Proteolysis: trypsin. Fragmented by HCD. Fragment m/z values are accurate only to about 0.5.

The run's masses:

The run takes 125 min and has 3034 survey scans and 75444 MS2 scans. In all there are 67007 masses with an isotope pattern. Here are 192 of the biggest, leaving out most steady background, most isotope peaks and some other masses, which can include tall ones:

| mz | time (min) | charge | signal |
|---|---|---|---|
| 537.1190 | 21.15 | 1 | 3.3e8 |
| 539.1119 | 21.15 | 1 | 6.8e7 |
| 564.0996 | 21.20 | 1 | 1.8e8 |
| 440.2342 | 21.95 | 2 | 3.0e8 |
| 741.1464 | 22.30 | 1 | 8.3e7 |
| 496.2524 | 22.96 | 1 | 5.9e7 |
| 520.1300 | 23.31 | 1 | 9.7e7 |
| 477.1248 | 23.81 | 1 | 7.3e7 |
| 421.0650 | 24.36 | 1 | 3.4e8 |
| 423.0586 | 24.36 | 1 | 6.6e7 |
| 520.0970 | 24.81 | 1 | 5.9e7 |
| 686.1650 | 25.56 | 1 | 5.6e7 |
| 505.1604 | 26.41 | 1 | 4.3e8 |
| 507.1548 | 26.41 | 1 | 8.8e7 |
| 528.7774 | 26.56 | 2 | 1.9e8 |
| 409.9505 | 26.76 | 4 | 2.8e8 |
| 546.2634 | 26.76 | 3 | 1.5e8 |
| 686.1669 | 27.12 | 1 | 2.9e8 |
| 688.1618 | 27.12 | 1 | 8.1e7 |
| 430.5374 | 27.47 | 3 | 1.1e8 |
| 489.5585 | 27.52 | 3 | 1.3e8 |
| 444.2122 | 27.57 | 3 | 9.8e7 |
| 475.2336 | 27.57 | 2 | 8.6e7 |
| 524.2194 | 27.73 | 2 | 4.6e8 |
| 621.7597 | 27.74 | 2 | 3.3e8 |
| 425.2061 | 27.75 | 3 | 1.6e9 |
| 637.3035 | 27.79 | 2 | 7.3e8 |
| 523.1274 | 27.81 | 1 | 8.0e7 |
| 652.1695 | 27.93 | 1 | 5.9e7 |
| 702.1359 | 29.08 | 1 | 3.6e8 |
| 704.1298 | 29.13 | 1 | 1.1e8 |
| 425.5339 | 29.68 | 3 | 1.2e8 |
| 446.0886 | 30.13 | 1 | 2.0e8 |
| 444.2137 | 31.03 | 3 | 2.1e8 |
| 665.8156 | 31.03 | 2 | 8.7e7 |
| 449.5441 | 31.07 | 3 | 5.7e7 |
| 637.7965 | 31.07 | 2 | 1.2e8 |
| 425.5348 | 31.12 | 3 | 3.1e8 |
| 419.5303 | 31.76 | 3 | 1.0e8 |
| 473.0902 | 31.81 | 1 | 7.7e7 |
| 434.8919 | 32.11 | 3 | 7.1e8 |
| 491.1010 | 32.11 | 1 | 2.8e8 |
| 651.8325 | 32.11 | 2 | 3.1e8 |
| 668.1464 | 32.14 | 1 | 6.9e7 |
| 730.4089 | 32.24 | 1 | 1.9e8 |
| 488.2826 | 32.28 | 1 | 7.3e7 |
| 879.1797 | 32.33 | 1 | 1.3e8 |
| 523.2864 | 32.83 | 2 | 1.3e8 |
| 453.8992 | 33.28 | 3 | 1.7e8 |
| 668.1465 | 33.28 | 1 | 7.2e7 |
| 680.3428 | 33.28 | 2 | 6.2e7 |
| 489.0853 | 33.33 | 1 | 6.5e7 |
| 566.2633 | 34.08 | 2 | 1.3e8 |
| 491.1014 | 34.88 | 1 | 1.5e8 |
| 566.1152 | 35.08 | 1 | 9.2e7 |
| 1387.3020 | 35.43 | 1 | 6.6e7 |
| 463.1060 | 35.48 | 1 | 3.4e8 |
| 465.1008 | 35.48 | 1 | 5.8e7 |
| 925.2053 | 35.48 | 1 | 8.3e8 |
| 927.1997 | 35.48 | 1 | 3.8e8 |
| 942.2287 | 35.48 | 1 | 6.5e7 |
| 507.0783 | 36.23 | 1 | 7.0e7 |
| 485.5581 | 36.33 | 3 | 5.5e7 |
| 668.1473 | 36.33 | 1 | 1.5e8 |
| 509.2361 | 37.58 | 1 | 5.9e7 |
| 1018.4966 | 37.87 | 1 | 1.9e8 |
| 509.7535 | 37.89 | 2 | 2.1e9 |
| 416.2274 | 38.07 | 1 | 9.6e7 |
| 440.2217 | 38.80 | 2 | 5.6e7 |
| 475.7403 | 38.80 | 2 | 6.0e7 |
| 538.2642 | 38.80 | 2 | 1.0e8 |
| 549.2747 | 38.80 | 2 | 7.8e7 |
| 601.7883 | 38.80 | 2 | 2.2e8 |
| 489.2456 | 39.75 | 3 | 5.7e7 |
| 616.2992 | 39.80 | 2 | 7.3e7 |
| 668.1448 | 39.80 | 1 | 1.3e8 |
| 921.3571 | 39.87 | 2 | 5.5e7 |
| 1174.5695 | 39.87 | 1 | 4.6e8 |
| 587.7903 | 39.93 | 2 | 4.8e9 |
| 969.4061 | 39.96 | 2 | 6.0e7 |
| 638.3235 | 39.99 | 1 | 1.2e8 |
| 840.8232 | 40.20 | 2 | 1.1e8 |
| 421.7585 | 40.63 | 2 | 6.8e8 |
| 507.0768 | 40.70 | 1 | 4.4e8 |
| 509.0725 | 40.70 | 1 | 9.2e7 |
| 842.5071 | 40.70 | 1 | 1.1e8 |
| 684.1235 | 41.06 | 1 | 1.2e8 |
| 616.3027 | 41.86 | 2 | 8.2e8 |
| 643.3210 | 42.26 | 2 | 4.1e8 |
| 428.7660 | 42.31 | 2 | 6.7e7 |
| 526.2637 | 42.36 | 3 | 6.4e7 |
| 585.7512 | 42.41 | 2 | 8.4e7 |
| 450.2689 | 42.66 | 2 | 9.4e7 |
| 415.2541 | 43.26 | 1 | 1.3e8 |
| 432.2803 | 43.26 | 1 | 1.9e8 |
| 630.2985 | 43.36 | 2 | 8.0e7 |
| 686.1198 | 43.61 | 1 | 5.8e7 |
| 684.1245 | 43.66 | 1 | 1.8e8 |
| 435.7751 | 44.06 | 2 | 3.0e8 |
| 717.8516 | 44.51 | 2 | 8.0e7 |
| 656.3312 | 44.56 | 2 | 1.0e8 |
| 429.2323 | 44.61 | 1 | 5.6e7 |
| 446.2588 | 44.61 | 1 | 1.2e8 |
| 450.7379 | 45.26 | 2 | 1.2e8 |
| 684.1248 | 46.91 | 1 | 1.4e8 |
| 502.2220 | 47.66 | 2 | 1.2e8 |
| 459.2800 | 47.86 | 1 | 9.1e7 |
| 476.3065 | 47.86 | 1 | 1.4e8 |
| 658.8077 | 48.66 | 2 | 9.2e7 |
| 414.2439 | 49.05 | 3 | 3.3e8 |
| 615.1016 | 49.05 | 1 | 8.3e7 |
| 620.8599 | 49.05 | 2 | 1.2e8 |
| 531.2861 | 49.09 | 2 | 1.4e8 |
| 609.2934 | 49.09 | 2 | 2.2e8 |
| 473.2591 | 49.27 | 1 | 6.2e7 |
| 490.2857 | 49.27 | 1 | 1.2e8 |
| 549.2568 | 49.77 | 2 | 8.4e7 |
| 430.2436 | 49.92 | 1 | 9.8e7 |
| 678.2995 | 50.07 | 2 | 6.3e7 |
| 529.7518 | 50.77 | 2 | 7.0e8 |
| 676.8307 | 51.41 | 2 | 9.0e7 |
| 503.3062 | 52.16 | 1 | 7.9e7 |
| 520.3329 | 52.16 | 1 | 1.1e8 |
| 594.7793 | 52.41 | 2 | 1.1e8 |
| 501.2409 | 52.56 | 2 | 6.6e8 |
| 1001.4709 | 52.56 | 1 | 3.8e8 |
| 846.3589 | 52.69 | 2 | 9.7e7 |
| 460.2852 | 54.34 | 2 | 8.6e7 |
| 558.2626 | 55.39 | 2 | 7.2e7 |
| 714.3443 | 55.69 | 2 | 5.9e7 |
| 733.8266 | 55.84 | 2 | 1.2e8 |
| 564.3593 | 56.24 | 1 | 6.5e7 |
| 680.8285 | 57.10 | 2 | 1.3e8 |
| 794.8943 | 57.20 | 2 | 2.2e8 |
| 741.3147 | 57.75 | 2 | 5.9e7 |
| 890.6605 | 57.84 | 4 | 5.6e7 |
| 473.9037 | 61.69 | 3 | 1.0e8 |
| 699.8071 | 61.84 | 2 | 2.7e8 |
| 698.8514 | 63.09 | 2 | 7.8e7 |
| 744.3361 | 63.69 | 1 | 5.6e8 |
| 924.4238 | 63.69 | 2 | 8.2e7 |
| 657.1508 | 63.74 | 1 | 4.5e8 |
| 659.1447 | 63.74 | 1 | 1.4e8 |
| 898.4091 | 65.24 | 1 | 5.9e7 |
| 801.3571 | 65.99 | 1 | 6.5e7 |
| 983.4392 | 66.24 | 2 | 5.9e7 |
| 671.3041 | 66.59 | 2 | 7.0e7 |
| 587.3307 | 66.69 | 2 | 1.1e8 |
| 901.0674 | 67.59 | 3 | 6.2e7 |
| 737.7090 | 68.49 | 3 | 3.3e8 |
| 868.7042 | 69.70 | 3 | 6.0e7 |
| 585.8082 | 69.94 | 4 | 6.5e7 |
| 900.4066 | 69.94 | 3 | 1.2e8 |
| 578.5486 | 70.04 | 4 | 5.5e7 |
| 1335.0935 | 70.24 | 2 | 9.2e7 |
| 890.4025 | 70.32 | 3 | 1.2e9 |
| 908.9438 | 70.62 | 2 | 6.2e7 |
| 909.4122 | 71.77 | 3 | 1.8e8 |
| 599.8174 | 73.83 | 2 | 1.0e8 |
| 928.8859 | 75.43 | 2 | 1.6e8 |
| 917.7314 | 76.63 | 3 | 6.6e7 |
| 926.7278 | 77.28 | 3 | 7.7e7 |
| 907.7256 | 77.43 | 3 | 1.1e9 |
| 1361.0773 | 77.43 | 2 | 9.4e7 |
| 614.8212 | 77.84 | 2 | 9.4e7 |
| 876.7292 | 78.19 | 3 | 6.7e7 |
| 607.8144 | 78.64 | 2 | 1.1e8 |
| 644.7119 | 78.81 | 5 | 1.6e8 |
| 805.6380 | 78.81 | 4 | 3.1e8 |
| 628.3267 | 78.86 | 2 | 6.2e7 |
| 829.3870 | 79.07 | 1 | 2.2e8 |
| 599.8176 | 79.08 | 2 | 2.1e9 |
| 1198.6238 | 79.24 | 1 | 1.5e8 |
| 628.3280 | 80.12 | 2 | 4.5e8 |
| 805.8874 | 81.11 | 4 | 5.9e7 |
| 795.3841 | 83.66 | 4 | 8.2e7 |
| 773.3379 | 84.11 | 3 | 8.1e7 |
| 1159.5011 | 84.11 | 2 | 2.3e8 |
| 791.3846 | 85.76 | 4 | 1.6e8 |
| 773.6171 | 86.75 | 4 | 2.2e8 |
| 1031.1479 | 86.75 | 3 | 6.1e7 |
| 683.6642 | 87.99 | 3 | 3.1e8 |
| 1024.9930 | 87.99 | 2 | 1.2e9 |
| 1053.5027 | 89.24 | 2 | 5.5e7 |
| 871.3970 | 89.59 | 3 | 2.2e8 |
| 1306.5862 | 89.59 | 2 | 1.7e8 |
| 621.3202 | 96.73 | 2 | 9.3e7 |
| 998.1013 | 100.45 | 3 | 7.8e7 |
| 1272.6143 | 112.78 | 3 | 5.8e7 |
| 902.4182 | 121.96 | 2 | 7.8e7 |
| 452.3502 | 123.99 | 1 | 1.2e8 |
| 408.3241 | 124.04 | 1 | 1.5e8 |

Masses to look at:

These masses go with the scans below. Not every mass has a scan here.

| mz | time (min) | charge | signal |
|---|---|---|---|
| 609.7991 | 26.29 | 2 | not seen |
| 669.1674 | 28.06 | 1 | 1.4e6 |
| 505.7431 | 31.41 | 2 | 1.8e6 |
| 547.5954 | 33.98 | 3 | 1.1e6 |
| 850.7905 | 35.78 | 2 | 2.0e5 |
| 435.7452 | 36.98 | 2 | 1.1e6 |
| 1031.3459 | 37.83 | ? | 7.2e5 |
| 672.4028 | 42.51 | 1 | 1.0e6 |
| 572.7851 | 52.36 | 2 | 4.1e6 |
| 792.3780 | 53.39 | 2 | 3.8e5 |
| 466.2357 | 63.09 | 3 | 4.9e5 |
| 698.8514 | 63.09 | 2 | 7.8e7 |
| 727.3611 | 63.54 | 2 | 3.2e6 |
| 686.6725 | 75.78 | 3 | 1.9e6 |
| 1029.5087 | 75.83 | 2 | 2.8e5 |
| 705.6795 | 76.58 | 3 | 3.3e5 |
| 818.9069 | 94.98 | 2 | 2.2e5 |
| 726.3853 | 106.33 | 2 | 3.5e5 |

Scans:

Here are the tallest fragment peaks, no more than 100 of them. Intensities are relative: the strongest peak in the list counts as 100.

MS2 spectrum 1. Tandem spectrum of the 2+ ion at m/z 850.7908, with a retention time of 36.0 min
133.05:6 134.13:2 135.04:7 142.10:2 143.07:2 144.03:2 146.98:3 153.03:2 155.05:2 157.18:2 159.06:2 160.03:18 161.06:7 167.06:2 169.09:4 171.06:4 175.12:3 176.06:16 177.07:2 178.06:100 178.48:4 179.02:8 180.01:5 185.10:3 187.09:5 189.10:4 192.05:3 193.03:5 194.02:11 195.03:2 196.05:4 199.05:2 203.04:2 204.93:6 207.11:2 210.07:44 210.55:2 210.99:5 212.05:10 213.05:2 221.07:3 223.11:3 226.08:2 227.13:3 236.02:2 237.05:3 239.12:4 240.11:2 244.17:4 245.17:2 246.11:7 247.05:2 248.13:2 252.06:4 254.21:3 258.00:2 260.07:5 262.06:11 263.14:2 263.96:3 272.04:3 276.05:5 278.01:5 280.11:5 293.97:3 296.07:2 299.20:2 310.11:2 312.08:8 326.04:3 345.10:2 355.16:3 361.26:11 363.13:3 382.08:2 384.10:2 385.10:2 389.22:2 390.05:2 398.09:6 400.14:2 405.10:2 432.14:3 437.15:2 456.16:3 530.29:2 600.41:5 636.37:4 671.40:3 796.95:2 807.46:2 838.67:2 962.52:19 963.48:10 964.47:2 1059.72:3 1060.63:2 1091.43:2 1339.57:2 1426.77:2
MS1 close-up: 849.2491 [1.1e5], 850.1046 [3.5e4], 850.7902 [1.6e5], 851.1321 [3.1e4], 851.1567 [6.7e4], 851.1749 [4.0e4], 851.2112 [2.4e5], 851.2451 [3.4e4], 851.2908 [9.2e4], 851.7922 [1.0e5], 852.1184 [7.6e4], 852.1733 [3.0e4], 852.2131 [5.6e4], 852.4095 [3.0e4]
Possible sequences:
1) DC(cam)SSC(cam)EPNDC(cam)DWR	0.90
Assigned peaks:
157.18 → y1-18
175.12 → y1
248.13 → a2
276.05 → b2
345.10 → b3-18
361.26 → y2
363.13 → b3
432.14 → b4-18
636.37 → y4
962.52 → y7
963.48 → y7 M+1

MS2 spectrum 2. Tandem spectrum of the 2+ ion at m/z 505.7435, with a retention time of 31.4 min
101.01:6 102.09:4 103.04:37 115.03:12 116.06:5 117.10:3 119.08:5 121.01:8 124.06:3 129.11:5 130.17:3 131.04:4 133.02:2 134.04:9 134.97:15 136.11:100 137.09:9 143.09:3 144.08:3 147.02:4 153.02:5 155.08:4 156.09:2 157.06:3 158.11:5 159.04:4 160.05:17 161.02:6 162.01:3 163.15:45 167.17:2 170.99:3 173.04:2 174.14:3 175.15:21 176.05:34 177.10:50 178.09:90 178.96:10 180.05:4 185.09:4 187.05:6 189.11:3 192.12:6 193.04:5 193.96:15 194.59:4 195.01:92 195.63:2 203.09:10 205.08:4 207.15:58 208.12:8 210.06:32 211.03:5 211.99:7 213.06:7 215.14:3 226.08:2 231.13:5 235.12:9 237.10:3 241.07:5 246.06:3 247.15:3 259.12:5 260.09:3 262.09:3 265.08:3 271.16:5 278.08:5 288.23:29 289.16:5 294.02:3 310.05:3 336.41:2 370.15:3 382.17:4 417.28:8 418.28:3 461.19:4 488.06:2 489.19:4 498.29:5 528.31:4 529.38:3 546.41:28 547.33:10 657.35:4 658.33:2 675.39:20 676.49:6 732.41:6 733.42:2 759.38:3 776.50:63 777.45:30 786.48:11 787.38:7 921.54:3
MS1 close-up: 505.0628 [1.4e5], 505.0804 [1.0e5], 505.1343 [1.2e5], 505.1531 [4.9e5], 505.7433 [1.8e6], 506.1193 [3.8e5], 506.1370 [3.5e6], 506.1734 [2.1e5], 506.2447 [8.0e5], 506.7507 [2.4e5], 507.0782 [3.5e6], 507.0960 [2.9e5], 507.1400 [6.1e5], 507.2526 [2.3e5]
Possible sequences:
1) AYTEEELR	0.99
Assigned peaks:
136.11 → Imm-Y
158.11 → y1-17
175.15 → y1
207.15 → a2
235.12 → b2
288.23 → y2
417.28 → y3
418.28 → y3 M+1
528.31 → y4-18
546.41 → y4
547.33 → y4 M+1
657.35 → y5-18
675.39 → y5
676.49 → y5 M+1
759.38 → y6-17
776.50 → y6
777.45 → y6 M+1
921.54 → y7-18

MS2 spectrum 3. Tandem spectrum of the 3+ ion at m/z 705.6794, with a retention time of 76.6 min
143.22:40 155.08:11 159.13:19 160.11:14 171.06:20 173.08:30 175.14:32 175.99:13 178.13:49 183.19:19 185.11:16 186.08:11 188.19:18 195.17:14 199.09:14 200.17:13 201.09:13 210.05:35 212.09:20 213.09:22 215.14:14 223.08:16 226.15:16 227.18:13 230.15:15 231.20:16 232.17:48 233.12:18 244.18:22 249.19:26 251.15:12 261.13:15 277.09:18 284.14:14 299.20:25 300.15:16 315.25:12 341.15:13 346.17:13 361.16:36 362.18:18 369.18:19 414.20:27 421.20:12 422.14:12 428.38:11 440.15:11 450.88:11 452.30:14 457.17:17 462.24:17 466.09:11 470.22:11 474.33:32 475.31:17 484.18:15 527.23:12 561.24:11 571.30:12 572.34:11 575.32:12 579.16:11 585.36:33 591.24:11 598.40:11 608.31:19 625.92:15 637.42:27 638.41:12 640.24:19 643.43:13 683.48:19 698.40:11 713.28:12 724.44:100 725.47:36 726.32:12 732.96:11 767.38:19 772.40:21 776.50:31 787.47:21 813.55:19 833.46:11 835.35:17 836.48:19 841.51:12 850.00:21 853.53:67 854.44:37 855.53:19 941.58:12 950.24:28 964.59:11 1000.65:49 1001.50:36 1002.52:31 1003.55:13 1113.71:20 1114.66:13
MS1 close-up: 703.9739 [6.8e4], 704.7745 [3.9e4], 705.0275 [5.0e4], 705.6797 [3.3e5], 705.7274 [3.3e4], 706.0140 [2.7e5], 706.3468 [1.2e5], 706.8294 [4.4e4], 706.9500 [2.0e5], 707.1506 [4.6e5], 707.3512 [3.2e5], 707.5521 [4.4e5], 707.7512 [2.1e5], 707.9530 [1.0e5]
Possible sequences:
1) (cam)-LQDKTETELFESYIEGR	0.75
Assigned peaks:
143.22 → a1
171.06 → b1
175.14 → y1
215.14 → y2-17
232.17 → y2
299.20 → b2
361.16 → y3
414.20 → b3
474.33 → y4
637.42 → y5
638.41 → y5 M+1
643.43 → b5
724.44 → y6
725.47 → y6 M+1
772.40 → b6
787.47 → y13^2
853.53 → y7
854.44 → y7 M+1
1000.65 → y8
1001.50 → y8 M+1

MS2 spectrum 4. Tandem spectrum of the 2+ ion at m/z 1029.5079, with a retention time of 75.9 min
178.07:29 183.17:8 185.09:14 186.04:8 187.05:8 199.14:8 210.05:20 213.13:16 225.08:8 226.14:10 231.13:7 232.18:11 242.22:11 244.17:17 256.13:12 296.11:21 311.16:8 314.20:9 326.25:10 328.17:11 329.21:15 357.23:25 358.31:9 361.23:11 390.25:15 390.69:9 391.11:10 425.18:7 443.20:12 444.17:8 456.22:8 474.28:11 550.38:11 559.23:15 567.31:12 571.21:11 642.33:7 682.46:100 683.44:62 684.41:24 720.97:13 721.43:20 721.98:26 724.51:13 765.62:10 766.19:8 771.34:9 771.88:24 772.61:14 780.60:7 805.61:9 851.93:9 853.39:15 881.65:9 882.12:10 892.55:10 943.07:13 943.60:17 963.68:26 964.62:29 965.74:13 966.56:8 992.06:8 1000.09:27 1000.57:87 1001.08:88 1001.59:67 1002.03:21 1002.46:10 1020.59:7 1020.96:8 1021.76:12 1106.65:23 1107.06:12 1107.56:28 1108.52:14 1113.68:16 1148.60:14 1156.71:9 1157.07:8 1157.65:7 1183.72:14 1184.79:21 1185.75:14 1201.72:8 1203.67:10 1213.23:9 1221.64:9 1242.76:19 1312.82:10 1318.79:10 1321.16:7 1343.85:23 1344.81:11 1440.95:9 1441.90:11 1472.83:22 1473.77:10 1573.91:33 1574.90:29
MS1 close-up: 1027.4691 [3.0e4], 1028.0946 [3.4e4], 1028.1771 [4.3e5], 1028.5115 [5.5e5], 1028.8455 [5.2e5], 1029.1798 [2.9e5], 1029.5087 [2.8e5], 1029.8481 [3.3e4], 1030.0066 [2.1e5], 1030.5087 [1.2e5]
Possible sequences:
1) LQDKTETELFESYIEGR	0.99
Assigned peaks:
232.18 → y2
242.22 → b2
329.21 → a3
357.23 → b3
358.31 → b3 M+1
361.23 → y3
474.28 → y4
724.51 → y6
853.39 → y7
1000.57 → y8
1020.59 → prec-18^2
1113.68 → y9
1242.76 → y10
1343.85 → y11
1344.81 → y11 M+1
1472.83 → y12
1473.77 → y12 M+1
1573.91 → y13
1574.90 → y13 M+1

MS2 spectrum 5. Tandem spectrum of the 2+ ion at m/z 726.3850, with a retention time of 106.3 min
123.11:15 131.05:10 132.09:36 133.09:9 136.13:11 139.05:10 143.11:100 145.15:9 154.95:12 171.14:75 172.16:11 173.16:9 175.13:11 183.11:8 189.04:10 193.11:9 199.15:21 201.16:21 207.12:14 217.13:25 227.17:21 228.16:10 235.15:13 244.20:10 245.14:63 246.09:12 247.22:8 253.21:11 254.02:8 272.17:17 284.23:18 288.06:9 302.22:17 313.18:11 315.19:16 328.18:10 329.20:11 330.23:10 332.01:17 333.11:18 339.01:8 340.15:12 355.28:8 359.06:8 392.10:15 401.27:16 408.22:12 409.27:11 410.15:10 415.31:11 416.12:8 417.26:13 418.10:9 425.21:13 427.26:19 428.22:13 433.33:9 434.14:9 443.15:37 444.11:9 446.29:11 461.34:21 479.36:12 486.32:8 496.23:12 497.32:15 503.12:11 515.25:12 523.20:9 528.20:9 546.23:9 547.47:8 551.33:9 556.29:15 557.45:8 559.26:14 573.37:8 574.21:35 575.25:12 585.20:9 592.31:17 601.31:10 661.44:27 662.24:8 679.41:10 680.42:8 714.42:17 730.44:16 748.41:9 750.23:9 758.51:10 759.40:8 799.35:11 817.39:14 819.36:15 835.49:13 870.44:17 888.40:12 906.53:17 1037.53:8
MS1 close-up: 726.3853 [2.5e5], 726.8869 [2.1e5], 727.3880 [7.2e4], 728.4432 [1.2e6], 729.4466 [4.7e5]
Possible sequences:
1) EDFSLSSSALIGLL	0.99
Assigned peaks:
132.09 → y1
217.13 → a2
227.17 → y2-18 or b2-18
245.14 → b2 or y2
284.23 → y3-18
302.22 → y3
392.10 → b3
415.31 → y4
574.21 → b5-18
575.25 → b5-18 M+1
592.31 → b5
679.41 → b6
1037.53 → b10

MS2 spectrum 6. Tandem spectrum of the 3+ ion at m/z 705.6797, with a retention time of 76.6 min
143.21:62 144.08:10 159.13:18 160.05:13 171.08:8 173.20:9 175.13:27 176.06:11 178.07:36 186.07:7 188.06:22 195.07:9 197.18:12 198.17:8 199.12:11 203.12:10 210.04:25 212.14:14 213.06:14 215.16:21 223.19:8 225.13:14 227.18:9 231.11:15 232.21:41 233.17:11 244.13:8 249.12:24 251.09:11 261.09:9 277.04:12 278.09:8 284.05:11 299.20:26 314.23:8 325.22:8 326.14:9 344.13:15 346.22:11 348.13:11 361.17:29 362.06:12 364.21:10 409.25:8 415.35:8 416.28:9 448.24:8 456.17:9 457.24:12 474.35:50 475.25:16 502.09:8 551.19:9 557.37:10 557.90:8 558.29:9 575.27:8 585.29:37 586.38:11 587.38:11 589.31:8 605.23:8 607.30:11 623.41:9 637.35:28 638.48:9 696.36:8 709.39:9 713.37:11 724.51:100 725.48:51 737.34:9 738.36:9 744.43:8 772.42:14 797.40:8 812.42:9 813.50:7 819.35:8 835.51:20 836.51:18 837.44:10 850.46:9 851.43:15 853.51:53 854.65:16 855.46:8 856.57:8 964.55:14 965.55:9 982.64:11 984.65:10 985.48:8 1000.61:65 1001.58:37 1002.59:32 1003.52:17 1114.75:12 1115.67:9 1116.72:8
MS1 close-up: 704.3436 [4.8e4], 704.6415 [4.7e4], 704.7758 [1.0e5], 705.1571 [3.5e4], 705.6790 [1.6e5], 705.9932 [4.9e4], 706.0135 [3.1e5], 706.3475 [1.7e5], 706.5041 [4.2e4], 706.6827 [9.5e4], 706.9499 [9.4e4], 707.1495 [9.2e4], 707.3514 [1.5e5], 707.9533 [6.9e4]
Against scan 4, the neutral mass is about 57.02 Da heavier. The peaks in common include scan 4's y2, y3, y4, y6, y7 and y8. Shifted by that mass: scan 4's b2 to 299.20.
Possible sequences:
1) (cam)-LQDKTETELFESYIEGR	0.55
2) LQDKTE(cam)TELFESYIEGR	0.10
3) LQD(cam)KTETELFESYIEGR	0.05
Same sequence; the site is what is uncertain.
Assigned peaks for the leading candidate:
143.21 → a1
175.13 → y1
215.16 → y2-17
232.21 → y2
299.20 → b2
361.17 → y3
474.35 → y4
475.25 → y4 M+1
502.09 → b8^2
557.37 → y9^2
637.35 → y5
638.48 → y5 M+1
696.36 → b11^2
724.51 → y6
725.48 → y6 M+1
744.43 → a6
772.42 → b6
835.51 → y7-18
851.43 → y14^2
853.51 → y7
854.65 → y7 M+1
1000.61 → y8
1001.58 → y8 M+1

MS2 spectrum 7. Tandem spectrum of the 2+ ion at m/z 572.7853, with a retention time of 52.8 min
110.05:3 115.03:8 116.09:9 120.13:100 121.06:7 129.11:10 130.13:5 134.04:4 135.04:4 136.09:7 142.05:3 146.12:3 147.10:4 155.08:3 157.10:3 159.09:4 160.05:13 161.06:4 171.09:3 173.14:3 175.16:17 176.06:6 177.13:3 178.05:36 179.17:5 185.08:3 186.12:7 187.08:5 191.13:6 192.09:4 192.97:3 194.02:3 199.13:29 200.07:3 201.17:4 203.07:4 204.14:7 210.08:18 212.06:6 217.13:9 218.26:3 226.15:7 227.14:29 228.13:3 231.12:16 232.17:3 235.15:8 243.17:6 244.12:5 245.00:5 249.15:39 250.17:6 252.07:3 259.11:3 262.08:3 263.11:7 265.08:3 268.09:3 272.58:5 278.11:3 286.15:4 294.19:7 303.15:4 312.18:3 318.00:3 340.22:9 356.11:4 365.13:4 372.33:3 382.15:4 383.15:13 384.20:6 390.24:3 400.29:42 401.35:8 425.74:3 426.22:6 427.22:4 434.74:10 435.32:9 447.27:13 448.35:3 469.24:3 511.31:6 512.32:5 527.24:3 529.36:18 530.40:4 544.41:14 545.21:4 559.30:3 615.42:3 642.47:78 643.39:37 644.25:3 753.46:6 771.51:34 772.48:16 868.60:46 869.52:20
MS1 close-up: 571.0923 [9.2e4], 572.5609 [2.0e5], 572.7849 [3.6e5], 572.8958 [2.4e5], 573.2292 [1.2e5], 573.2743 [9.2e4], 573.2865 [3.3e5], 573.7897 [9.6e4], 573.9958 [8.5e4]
Possible sequences:
1) EFPELEPQR	0.99
Assigned peaks:
120.13 → Imm-F
175.16 → y1
249.15 → a2
259.11 → b2-18
400.29 → y3
401.35 → y3 M+1
434.74 → y7^2
511.31 → y4-18
529.36 → y4
530.40 → y4 M+1
642.47 → y5
643.39 → y5 M+1
753.46 → y6-18
771.51 → y6
772.48 → y6 M+1
868.60 → y7
869.52 → y7 M+1

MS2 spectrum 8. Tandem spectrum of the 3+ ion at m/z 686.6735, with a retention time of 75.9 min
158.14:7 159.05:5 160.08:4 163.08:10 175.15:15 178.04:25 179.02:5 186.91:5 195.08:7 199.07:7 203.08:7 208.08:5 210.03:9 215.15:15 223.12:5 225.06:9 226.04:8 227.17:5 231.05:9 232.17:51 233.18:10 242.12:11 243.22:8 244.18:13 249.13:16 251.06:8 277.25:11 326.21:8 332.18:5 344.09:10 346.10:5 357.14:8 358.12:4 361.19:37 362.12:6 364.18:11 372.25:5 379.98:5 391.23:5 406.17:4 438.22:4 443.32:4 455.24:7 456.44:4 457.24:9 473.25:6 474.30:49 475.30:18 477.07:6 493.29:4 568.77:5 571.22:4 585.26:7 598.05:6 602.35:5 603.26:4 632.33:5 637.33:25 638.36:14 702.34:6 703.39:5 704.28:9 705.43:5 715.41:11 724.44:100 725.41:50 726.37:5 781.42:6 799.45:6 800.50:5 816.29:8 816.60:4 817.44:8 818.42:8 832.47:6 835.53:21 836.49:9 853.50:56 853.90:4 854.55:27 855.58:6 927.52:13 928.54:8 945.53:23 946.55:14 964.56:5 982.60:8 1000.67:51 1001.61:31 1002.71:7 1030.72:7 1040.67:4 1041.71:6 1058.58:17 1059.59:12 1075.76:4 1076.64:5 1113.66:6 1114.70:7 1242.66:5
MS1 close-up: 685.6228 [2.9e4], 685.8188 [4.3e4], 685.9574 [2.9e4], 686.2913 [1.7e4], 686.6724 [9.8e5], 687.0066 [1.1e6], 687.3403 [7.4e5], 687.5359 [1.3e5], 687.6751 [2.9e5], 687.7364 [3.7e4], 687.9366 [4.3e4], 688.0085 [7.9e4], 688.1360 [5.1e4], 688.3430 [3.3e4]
Same neutral mass as scan 4, in a different charge state and at about the same time. Shared peaks include that scan's y2, y3, y4, y6, y7, y8, y9 and y10.
Possible sequences:
1) LQDKTETELFESYIEGR	0.99
Assigned peaks:
158.14 → y1-17
175.15 → y1
215.15 → y2-17
232.17 → y2
242.12 → b2
357.14 → b3
361.19 → y3
362.12 → y3 M+1
457.24 → y4-17
473.25 → b8^2
474.30 → y4
475.30 → y4 M+1
637.33 → y5
715.41 → b6
724.44 → y6
725.41 → y6 M+1
799.45 → b7-17
835.53 → y7-18
836.49 → y7-18 M+1
853.50 → y7
927.52 → b8-18
928.54 → b8-18 M+1
945.53 → b8
946.55 → b8 M+1
1000.67 → y8
1001.61 → y8 M+1
1058.58 → b9
1059.59 → b9 M+1
1113.66 → y9
1242.66 → y10

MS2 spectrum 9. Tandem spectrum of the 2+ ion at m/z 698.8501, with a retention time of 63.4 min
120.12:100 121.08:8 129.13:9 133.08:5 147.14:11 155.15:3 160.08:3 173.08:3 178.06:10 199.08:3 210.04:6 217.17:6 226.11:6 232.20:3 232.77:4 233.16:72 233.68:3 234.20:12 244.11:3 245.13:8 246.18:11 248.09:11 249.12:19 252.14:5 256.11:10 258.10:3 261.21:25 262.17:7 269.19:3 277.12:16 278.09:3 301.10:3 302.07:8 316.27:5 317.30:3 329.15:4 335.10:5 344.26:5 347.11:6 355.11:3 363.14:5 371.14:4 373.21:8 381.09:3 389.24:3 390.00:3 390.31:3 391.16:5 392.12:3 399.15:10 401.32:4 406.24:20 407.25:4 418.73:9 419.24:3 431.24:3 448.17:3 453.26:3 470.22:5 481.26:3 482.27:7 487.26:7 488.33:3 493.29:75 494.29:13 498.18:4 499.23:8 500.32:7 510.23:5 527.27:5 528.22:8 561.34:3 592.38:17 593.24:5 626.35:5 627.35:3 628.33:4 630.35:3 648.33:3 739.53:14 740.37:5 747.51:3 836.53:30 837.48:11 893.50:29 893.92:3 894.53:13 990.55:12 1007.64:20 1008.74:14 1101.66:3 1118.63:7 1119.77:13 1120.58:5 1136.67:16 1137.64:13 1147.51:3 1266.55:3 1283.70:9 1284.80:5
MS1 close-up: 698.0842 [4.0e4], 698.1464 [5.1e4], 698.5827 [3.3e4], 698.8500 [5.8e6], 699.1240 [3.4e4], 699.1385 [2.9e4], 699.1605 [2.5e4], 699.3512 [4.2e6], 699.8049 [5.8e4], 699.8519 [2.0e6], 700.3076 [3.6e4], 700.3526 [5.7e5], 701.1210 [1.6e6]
Possible sequences:
1) IFENGPFVSC(cam)VK	0.99
Assigned peaks:
120.12 → Imm-F
129.13 → y1-18
147.14 → y1
233.16 → a2
246.18 → y2
261.21 → b2
389.24 → y3-17
406.24 → y3
407.25 → y3 M+1
418.73 → y7^2
487.26 → b4-17
488.33 → b4-17 M+1
493.29 → y4
494.29 → y4 M+1
561.34 → b5
592.38 → y5
593.24 → y5 M+1
630.35 → a6
739.53 → y6
740.37 → y6 M+1
836.53 → y7
837.48 → y7 M+1
893.50 → y8
990.55 → y9-17
1007.64 → y9
1008.74 → y9 M+1
1118.63 → y10-18
1136.67 → y10
1137.64 → y10 M+1
1283.70 → y11
1284.80 → y11 M+1

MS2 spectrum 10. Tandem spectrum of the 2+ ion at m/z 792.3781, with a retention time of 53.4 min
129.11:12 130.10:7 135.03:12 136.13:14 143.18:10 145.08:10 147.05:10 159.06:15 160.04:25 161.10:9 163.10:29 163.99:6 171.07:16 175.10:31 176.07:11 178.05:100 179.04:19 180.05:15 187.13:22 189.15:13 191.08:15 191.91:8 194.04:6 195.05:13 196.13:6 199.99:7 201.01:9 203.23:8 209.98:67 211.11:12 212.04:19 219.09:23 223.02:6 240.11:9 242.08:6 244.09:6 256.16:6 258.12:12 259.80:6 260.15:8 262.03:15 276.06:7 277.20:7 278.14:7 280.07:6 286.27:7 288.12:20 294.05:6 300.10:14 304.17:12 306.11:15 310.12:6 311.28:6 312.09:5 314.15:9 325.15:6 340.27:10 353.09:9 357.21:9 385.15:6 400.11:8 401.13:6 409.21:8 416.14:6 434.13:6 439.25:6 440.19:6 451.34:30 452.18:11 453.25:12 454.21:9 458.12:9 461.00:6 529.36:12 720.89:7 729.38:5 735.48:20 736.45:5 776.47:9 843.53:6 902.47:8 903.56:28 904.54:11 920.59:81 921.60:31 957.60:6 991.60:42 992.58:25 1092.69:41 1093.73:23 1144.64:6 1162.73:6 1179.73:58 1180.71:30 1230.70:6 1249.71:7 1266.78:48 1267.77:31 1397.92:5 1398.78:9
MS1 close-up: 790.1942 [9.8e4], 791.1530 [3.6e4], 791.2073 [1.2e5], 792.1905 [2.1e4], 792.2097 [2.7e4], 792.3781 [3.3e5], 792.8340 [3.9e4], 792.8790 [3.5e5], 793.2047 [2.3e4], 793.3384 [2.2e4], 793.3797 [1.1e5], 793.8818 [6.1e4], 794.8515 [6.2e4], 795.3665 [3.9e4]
Possible sequences:
1) VSMSSTAQGGNIFER	0.99
Assigned peaks:
175.10 → y1
187.13 → b2
286.27 → y2-18
304.17 → y2
451.34 → y3
452.18 → y3 M+1
461.00 → y8^2
735.48 → y6
736.45 → y6 M+1
903.56 → y8-17
904.54 → y8-17 M+1
920.59 → y8
921.60 → y8 M+1
991.60 → y9
992.58 → y9 M+1
1092.69 → y10
1093.73 → y10 M+1
1162.73 → y11-17
1179.73 → y11
1180.71 → y11 M+1
1249.71 → y12-17
1266.78 → y12
1267.77 → y12 M+1

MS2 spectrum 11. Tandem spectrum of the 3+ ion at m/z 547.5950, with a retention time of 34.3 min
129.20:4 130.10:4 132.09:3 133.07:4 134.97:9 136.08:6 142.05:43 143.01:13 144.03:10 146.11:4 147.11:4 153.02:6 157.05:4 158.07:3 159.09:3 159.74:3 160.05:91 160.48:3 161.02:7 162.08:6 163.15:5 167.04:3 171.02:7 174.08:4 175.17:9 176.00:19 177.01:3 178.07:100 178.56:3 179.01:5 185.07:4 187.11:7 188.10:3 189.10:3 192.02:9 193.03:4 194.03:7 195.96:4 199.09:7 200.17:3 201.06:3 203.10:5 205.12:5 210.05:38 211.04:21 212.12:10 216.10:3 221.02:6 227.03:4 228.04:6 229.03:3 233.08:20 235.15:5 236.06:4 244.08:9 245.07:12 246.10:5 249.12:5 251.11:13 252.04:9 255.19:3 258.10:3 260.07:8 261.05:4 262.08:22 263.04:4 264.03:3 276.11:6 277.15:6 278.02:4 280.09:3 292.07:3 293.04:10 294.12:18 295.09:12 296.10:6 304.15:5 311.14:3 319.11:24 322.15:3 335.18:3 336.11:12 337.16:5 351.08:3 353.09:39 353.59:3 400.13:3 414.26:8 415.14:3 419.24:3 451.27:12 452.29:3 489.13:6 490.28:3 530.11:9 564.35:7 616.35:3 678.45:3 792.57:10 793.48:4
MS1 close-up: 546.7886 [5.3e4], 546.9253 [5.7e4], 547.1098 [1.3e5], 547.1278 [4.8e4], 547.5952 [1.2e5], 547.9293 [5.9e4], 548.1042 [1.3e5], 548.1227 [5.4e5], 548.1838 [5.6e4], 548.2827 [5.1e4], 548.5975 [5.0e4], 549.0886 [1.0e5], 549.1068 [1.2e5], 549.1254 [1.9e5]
Possible sequences: no reliable match

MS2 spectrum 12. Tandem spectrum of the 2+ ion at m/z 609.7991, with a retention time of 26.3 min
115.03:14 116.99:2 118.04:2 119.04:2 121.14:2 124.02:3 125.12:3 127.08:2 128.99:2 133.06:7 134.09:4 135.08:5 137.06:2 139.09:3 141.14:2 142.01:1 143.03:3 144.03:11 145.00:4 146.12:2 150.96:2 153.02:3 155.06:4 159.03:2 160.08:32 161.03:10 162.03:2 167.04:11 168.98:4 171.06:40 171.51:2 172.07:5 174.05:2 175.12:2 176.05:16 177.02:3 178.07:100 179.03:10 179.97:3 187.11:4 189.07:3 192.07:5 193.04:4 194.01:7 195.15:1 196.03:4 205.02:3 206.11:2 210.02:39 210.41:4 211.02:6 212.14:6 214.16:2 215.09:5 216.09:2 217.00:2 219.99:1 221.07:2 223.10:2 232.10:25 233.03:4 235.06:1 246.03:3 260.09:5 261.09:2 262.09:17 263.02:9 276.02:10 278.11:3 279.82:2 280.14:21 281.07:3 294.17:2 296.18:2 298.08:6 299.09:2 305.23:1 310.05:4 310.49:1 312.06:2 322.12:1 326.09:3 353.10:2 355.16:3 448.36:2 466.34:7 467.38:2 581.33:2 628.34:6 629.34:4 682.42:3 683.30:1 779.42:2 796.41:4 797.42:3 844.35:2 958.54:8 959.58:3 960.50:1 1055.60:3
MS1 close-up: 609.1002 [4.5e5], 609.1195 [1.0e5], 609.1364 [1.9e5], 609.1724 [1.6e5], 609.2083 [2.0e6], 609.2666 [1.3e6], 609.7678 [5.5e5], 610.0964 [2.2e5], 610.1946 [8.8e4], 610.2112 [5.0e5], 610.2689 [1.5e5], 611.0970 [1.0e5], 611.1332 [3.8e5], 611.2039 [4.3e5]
Possible sequences:
1) GLPSLSGAGGC(cam)SR	0.30
Assigned peaks:
143.03 → a2
153.02 → b2-18
171.06 → b2
175.12 → y1
262.09 → y2
355.16 → b4

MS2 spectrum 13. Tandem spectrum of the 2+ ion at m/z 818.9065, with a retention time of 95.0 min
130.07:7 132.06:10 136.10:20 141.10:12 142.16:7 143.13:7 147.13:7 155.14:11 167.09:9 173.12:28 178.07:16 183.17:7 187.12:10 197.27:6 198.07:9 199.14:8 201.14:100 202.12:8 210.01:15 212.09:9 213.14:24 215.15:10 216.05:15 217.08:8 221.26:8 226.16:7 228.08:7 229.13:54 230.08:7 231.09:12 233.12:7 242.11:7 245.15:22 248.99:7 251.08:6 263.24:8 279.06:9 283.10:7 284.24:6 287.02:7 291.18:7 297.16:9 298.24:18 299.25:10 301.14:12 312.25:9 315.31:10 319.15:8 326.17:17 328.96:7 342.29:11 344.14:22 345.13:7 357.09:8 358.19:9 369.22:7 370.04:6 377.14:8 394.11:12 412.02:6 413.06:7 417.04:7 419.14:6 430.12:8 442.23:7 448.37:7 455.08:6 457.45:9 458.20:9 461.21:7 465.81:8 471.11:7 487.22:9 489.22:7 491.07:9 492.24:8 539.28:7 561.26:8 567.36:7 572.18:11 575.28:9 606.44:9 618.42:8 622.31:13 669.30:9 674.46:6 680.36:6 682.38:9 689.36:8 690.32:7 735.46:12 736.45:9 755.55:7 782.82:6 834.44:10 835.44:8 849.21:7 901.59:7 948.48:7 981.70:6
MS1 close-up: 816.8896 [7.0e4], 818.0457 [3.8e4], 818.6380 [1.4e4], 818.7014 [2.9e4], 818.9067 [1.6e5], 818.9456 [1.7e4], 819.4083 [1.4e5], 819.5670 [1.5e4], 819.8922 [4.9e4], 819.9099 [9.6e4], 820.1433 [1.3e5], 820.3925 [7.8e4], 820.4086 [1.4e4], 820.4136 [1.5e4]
Possible sequences:
1) DLLDDYVNTQGASLL	0.99
Assigned peaks:
132.06 → y1
136.10 → Imm-Y
201.14 → a2
229.13 → b2
245.15 → y2
342.29 → b3
442.23 → y5-18
572.18 → b5
689.36 → y7
735.46 → b6
834.44 → b7
948.48 → b8

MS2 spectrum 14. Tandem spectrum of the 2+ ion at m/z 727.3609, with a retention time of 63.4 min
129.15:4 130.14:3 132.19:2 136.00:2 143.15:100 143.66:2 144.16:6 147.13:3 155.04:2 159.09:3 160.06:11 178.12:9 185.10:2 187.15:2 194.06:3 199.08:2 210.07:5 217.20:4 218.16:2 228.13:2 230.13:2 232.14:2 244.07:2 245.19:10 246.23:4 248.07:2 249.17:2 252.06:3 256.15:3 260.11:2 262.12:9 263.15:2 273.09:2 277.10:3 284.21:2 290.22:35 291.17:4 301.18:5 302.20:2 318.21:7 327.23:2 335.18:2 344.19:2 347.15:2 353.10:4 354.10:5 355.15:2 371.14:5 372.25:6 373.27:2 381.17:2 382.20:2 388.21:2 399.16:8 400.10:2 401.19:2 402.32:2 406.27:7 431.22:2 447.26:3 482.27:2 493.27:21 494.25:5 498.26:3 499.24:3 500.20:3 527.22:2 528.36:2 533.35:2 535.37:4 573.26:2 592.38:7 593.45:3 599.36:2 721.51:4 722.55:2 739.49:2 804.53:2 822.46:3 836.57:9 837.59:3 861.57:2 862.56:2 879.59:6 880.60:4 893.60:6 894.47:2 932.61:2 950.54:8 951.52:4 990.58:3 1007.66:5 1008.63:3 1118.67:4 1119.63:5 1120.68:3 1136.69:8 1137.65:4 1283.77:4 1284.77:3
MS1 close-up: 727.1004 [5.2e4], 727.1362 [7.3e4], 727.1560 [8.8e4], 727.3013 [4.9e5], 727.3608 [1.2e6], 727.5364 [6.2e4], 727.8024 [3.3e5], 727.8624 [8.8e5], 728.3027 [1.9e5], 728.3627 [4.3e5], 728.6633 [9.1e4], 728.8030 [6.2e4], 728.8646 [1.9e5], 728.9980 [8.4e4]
Possible sequences: unknown

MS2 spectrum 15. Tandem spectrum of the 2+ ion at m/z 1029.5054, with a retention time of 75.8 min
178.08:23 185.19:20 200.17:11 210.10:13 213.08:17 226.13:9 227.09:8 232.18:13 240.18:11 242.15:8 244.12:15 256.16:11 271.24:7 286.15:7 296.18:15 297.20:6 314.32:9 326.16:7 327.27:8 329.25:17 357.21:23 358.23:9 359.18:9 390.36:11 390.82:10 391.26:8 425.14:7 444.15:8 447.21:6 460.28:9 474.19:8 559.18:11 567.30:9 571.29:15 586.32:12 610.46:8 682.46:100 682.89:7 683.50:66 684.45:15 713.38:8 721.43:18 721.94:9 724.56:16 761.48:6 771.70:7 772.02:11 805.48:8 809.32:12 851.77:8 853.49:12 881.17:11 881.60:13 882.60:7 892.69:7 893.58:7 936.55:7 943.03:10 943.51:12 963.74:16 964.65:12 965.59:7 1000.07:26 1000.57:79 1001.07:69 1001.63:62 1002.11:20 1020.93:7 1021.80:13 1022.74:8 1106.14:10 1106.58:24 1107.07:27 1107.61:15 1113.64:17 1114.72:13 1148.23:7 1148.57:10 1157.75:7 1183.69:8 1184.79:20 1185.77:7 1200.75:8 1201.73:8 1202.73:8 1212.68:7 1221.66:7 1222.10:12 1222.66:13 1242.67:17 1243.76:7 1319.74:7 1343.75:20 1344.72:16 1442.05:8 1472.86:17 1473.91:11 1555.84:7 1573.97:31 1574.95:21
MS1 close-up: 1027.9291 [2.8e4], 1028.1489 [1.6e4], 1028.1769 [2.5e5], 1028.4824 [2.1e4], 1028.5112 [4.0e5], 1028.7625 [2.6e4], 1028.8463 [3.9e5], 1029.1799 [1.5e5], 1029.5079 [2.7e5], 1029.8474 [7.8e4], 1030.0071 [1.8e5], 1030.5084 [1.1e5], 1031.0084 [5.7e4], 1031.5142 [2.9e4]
The same neutral mass as scan 8, at another charge and at about the same time. Shared peaks include scan 8's b2, b3, y2, y6, y7, y8, y9 and y10.
Possible sequences:
1) LQDKTETELFESYIEGR	0.99
Assigned peaks:
232.18 → y2
242.15 → b2
329.25 → a3
357.21 → b3
586.32 → b5
724.56 → y6
853.49 → y7
1000.57 → y8
1113.64 → y9
1114.72 → y9 M+1
1242.67 → y10
1243.76 → y10 M+1
1343.75 → y11
1344.72 → y11 M+1
1472.86 → y12
1473.91 → y12 M+1
1555.84 → y13-18
1573.97 → y13
1574.95 → y13 M+1

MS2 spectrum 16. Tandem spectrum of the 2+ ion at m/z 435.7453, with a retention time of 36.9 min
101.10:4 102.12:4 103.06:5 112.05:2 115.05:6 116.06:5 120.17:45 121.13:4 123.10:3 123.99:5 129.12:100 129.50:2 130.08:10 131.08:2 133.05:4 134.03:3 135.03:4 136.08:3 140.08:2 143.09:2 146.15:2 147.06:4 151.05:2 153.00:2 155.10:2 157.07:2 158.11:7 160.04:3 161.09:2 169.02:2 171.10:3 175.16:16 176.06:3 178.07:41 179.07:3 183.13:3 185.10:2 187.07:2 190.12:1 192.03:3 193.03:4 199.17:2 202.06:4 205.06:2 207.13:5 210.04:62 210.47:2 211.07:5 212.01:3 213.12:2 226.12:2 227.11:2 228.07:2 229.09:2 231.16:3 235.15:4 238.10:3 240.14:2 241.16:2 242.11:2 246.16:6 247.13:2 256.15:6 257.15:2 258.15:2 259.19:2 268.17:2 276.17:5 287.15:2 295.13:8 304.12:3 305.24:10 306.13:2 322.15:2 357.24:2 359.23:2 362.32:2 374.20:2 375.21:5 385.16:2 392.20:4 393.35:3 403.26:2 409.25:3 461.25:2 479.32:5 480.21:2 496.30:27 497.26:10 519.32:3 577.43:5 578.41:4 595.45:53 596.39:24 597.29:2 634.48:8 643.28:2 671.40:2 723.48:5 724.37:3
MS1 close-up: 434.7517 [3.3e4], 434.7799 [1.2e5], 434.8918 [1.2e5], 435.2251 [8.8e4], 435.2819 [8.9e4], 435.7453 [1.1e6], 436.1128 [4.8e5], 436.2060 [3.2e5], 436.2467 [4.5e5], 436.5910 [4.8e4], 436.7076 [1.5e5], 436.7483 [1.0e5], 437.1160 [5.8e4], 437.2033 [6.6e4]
Possible sequences:
1) KFTTFAR	0.95
Assigned peaks:
101.10 → a1
120.17 → Imm-F
175.16 → y1
246.16 → y2
259.19 → b2-17
276.17 → b2
595.45 → y5
596.39 → y5 M+1

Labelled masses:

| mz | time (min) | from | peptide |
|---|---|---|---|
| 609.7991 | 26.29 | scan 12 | GLPSLSGAGGC(cam)SR (only a guess) |
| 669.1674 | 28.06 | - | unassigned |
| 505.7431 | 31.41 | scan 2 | AYTEEELR |
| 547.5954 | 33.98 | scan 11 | unassigned |
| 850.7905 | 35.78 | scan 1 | DC(cam)SSC(cam)EPNDC(cam)DWR |
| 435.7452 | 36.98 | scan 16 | KFTTFAR |
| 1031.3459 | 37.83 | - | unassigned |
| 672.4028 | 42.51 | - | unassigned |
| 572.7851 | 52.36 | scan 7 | EFPELEPQR |
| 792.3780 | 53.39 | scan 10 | VSMSSTAQGGNIFER |
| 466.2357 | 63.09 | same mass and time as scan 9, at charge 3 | IFENGPFVSC(cam)VK |
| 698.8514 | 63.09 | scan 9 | IFENGPFVSC(cam)VK |
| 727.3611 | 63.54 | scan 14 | unassigned |
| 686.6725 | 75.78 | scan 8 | LQDKTETELFESYIEGR |
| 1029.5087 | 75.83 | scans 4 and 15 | LQDKTETELFESYIEGR |
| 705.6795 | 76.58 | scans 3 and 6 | (cam)-LQDKTETELFESYIEGR (uncertain) |
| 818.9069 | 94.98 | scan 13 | DLLDDYVNTQGASLL |
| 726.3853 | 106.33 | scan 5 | EDFSLSSSALIGLL |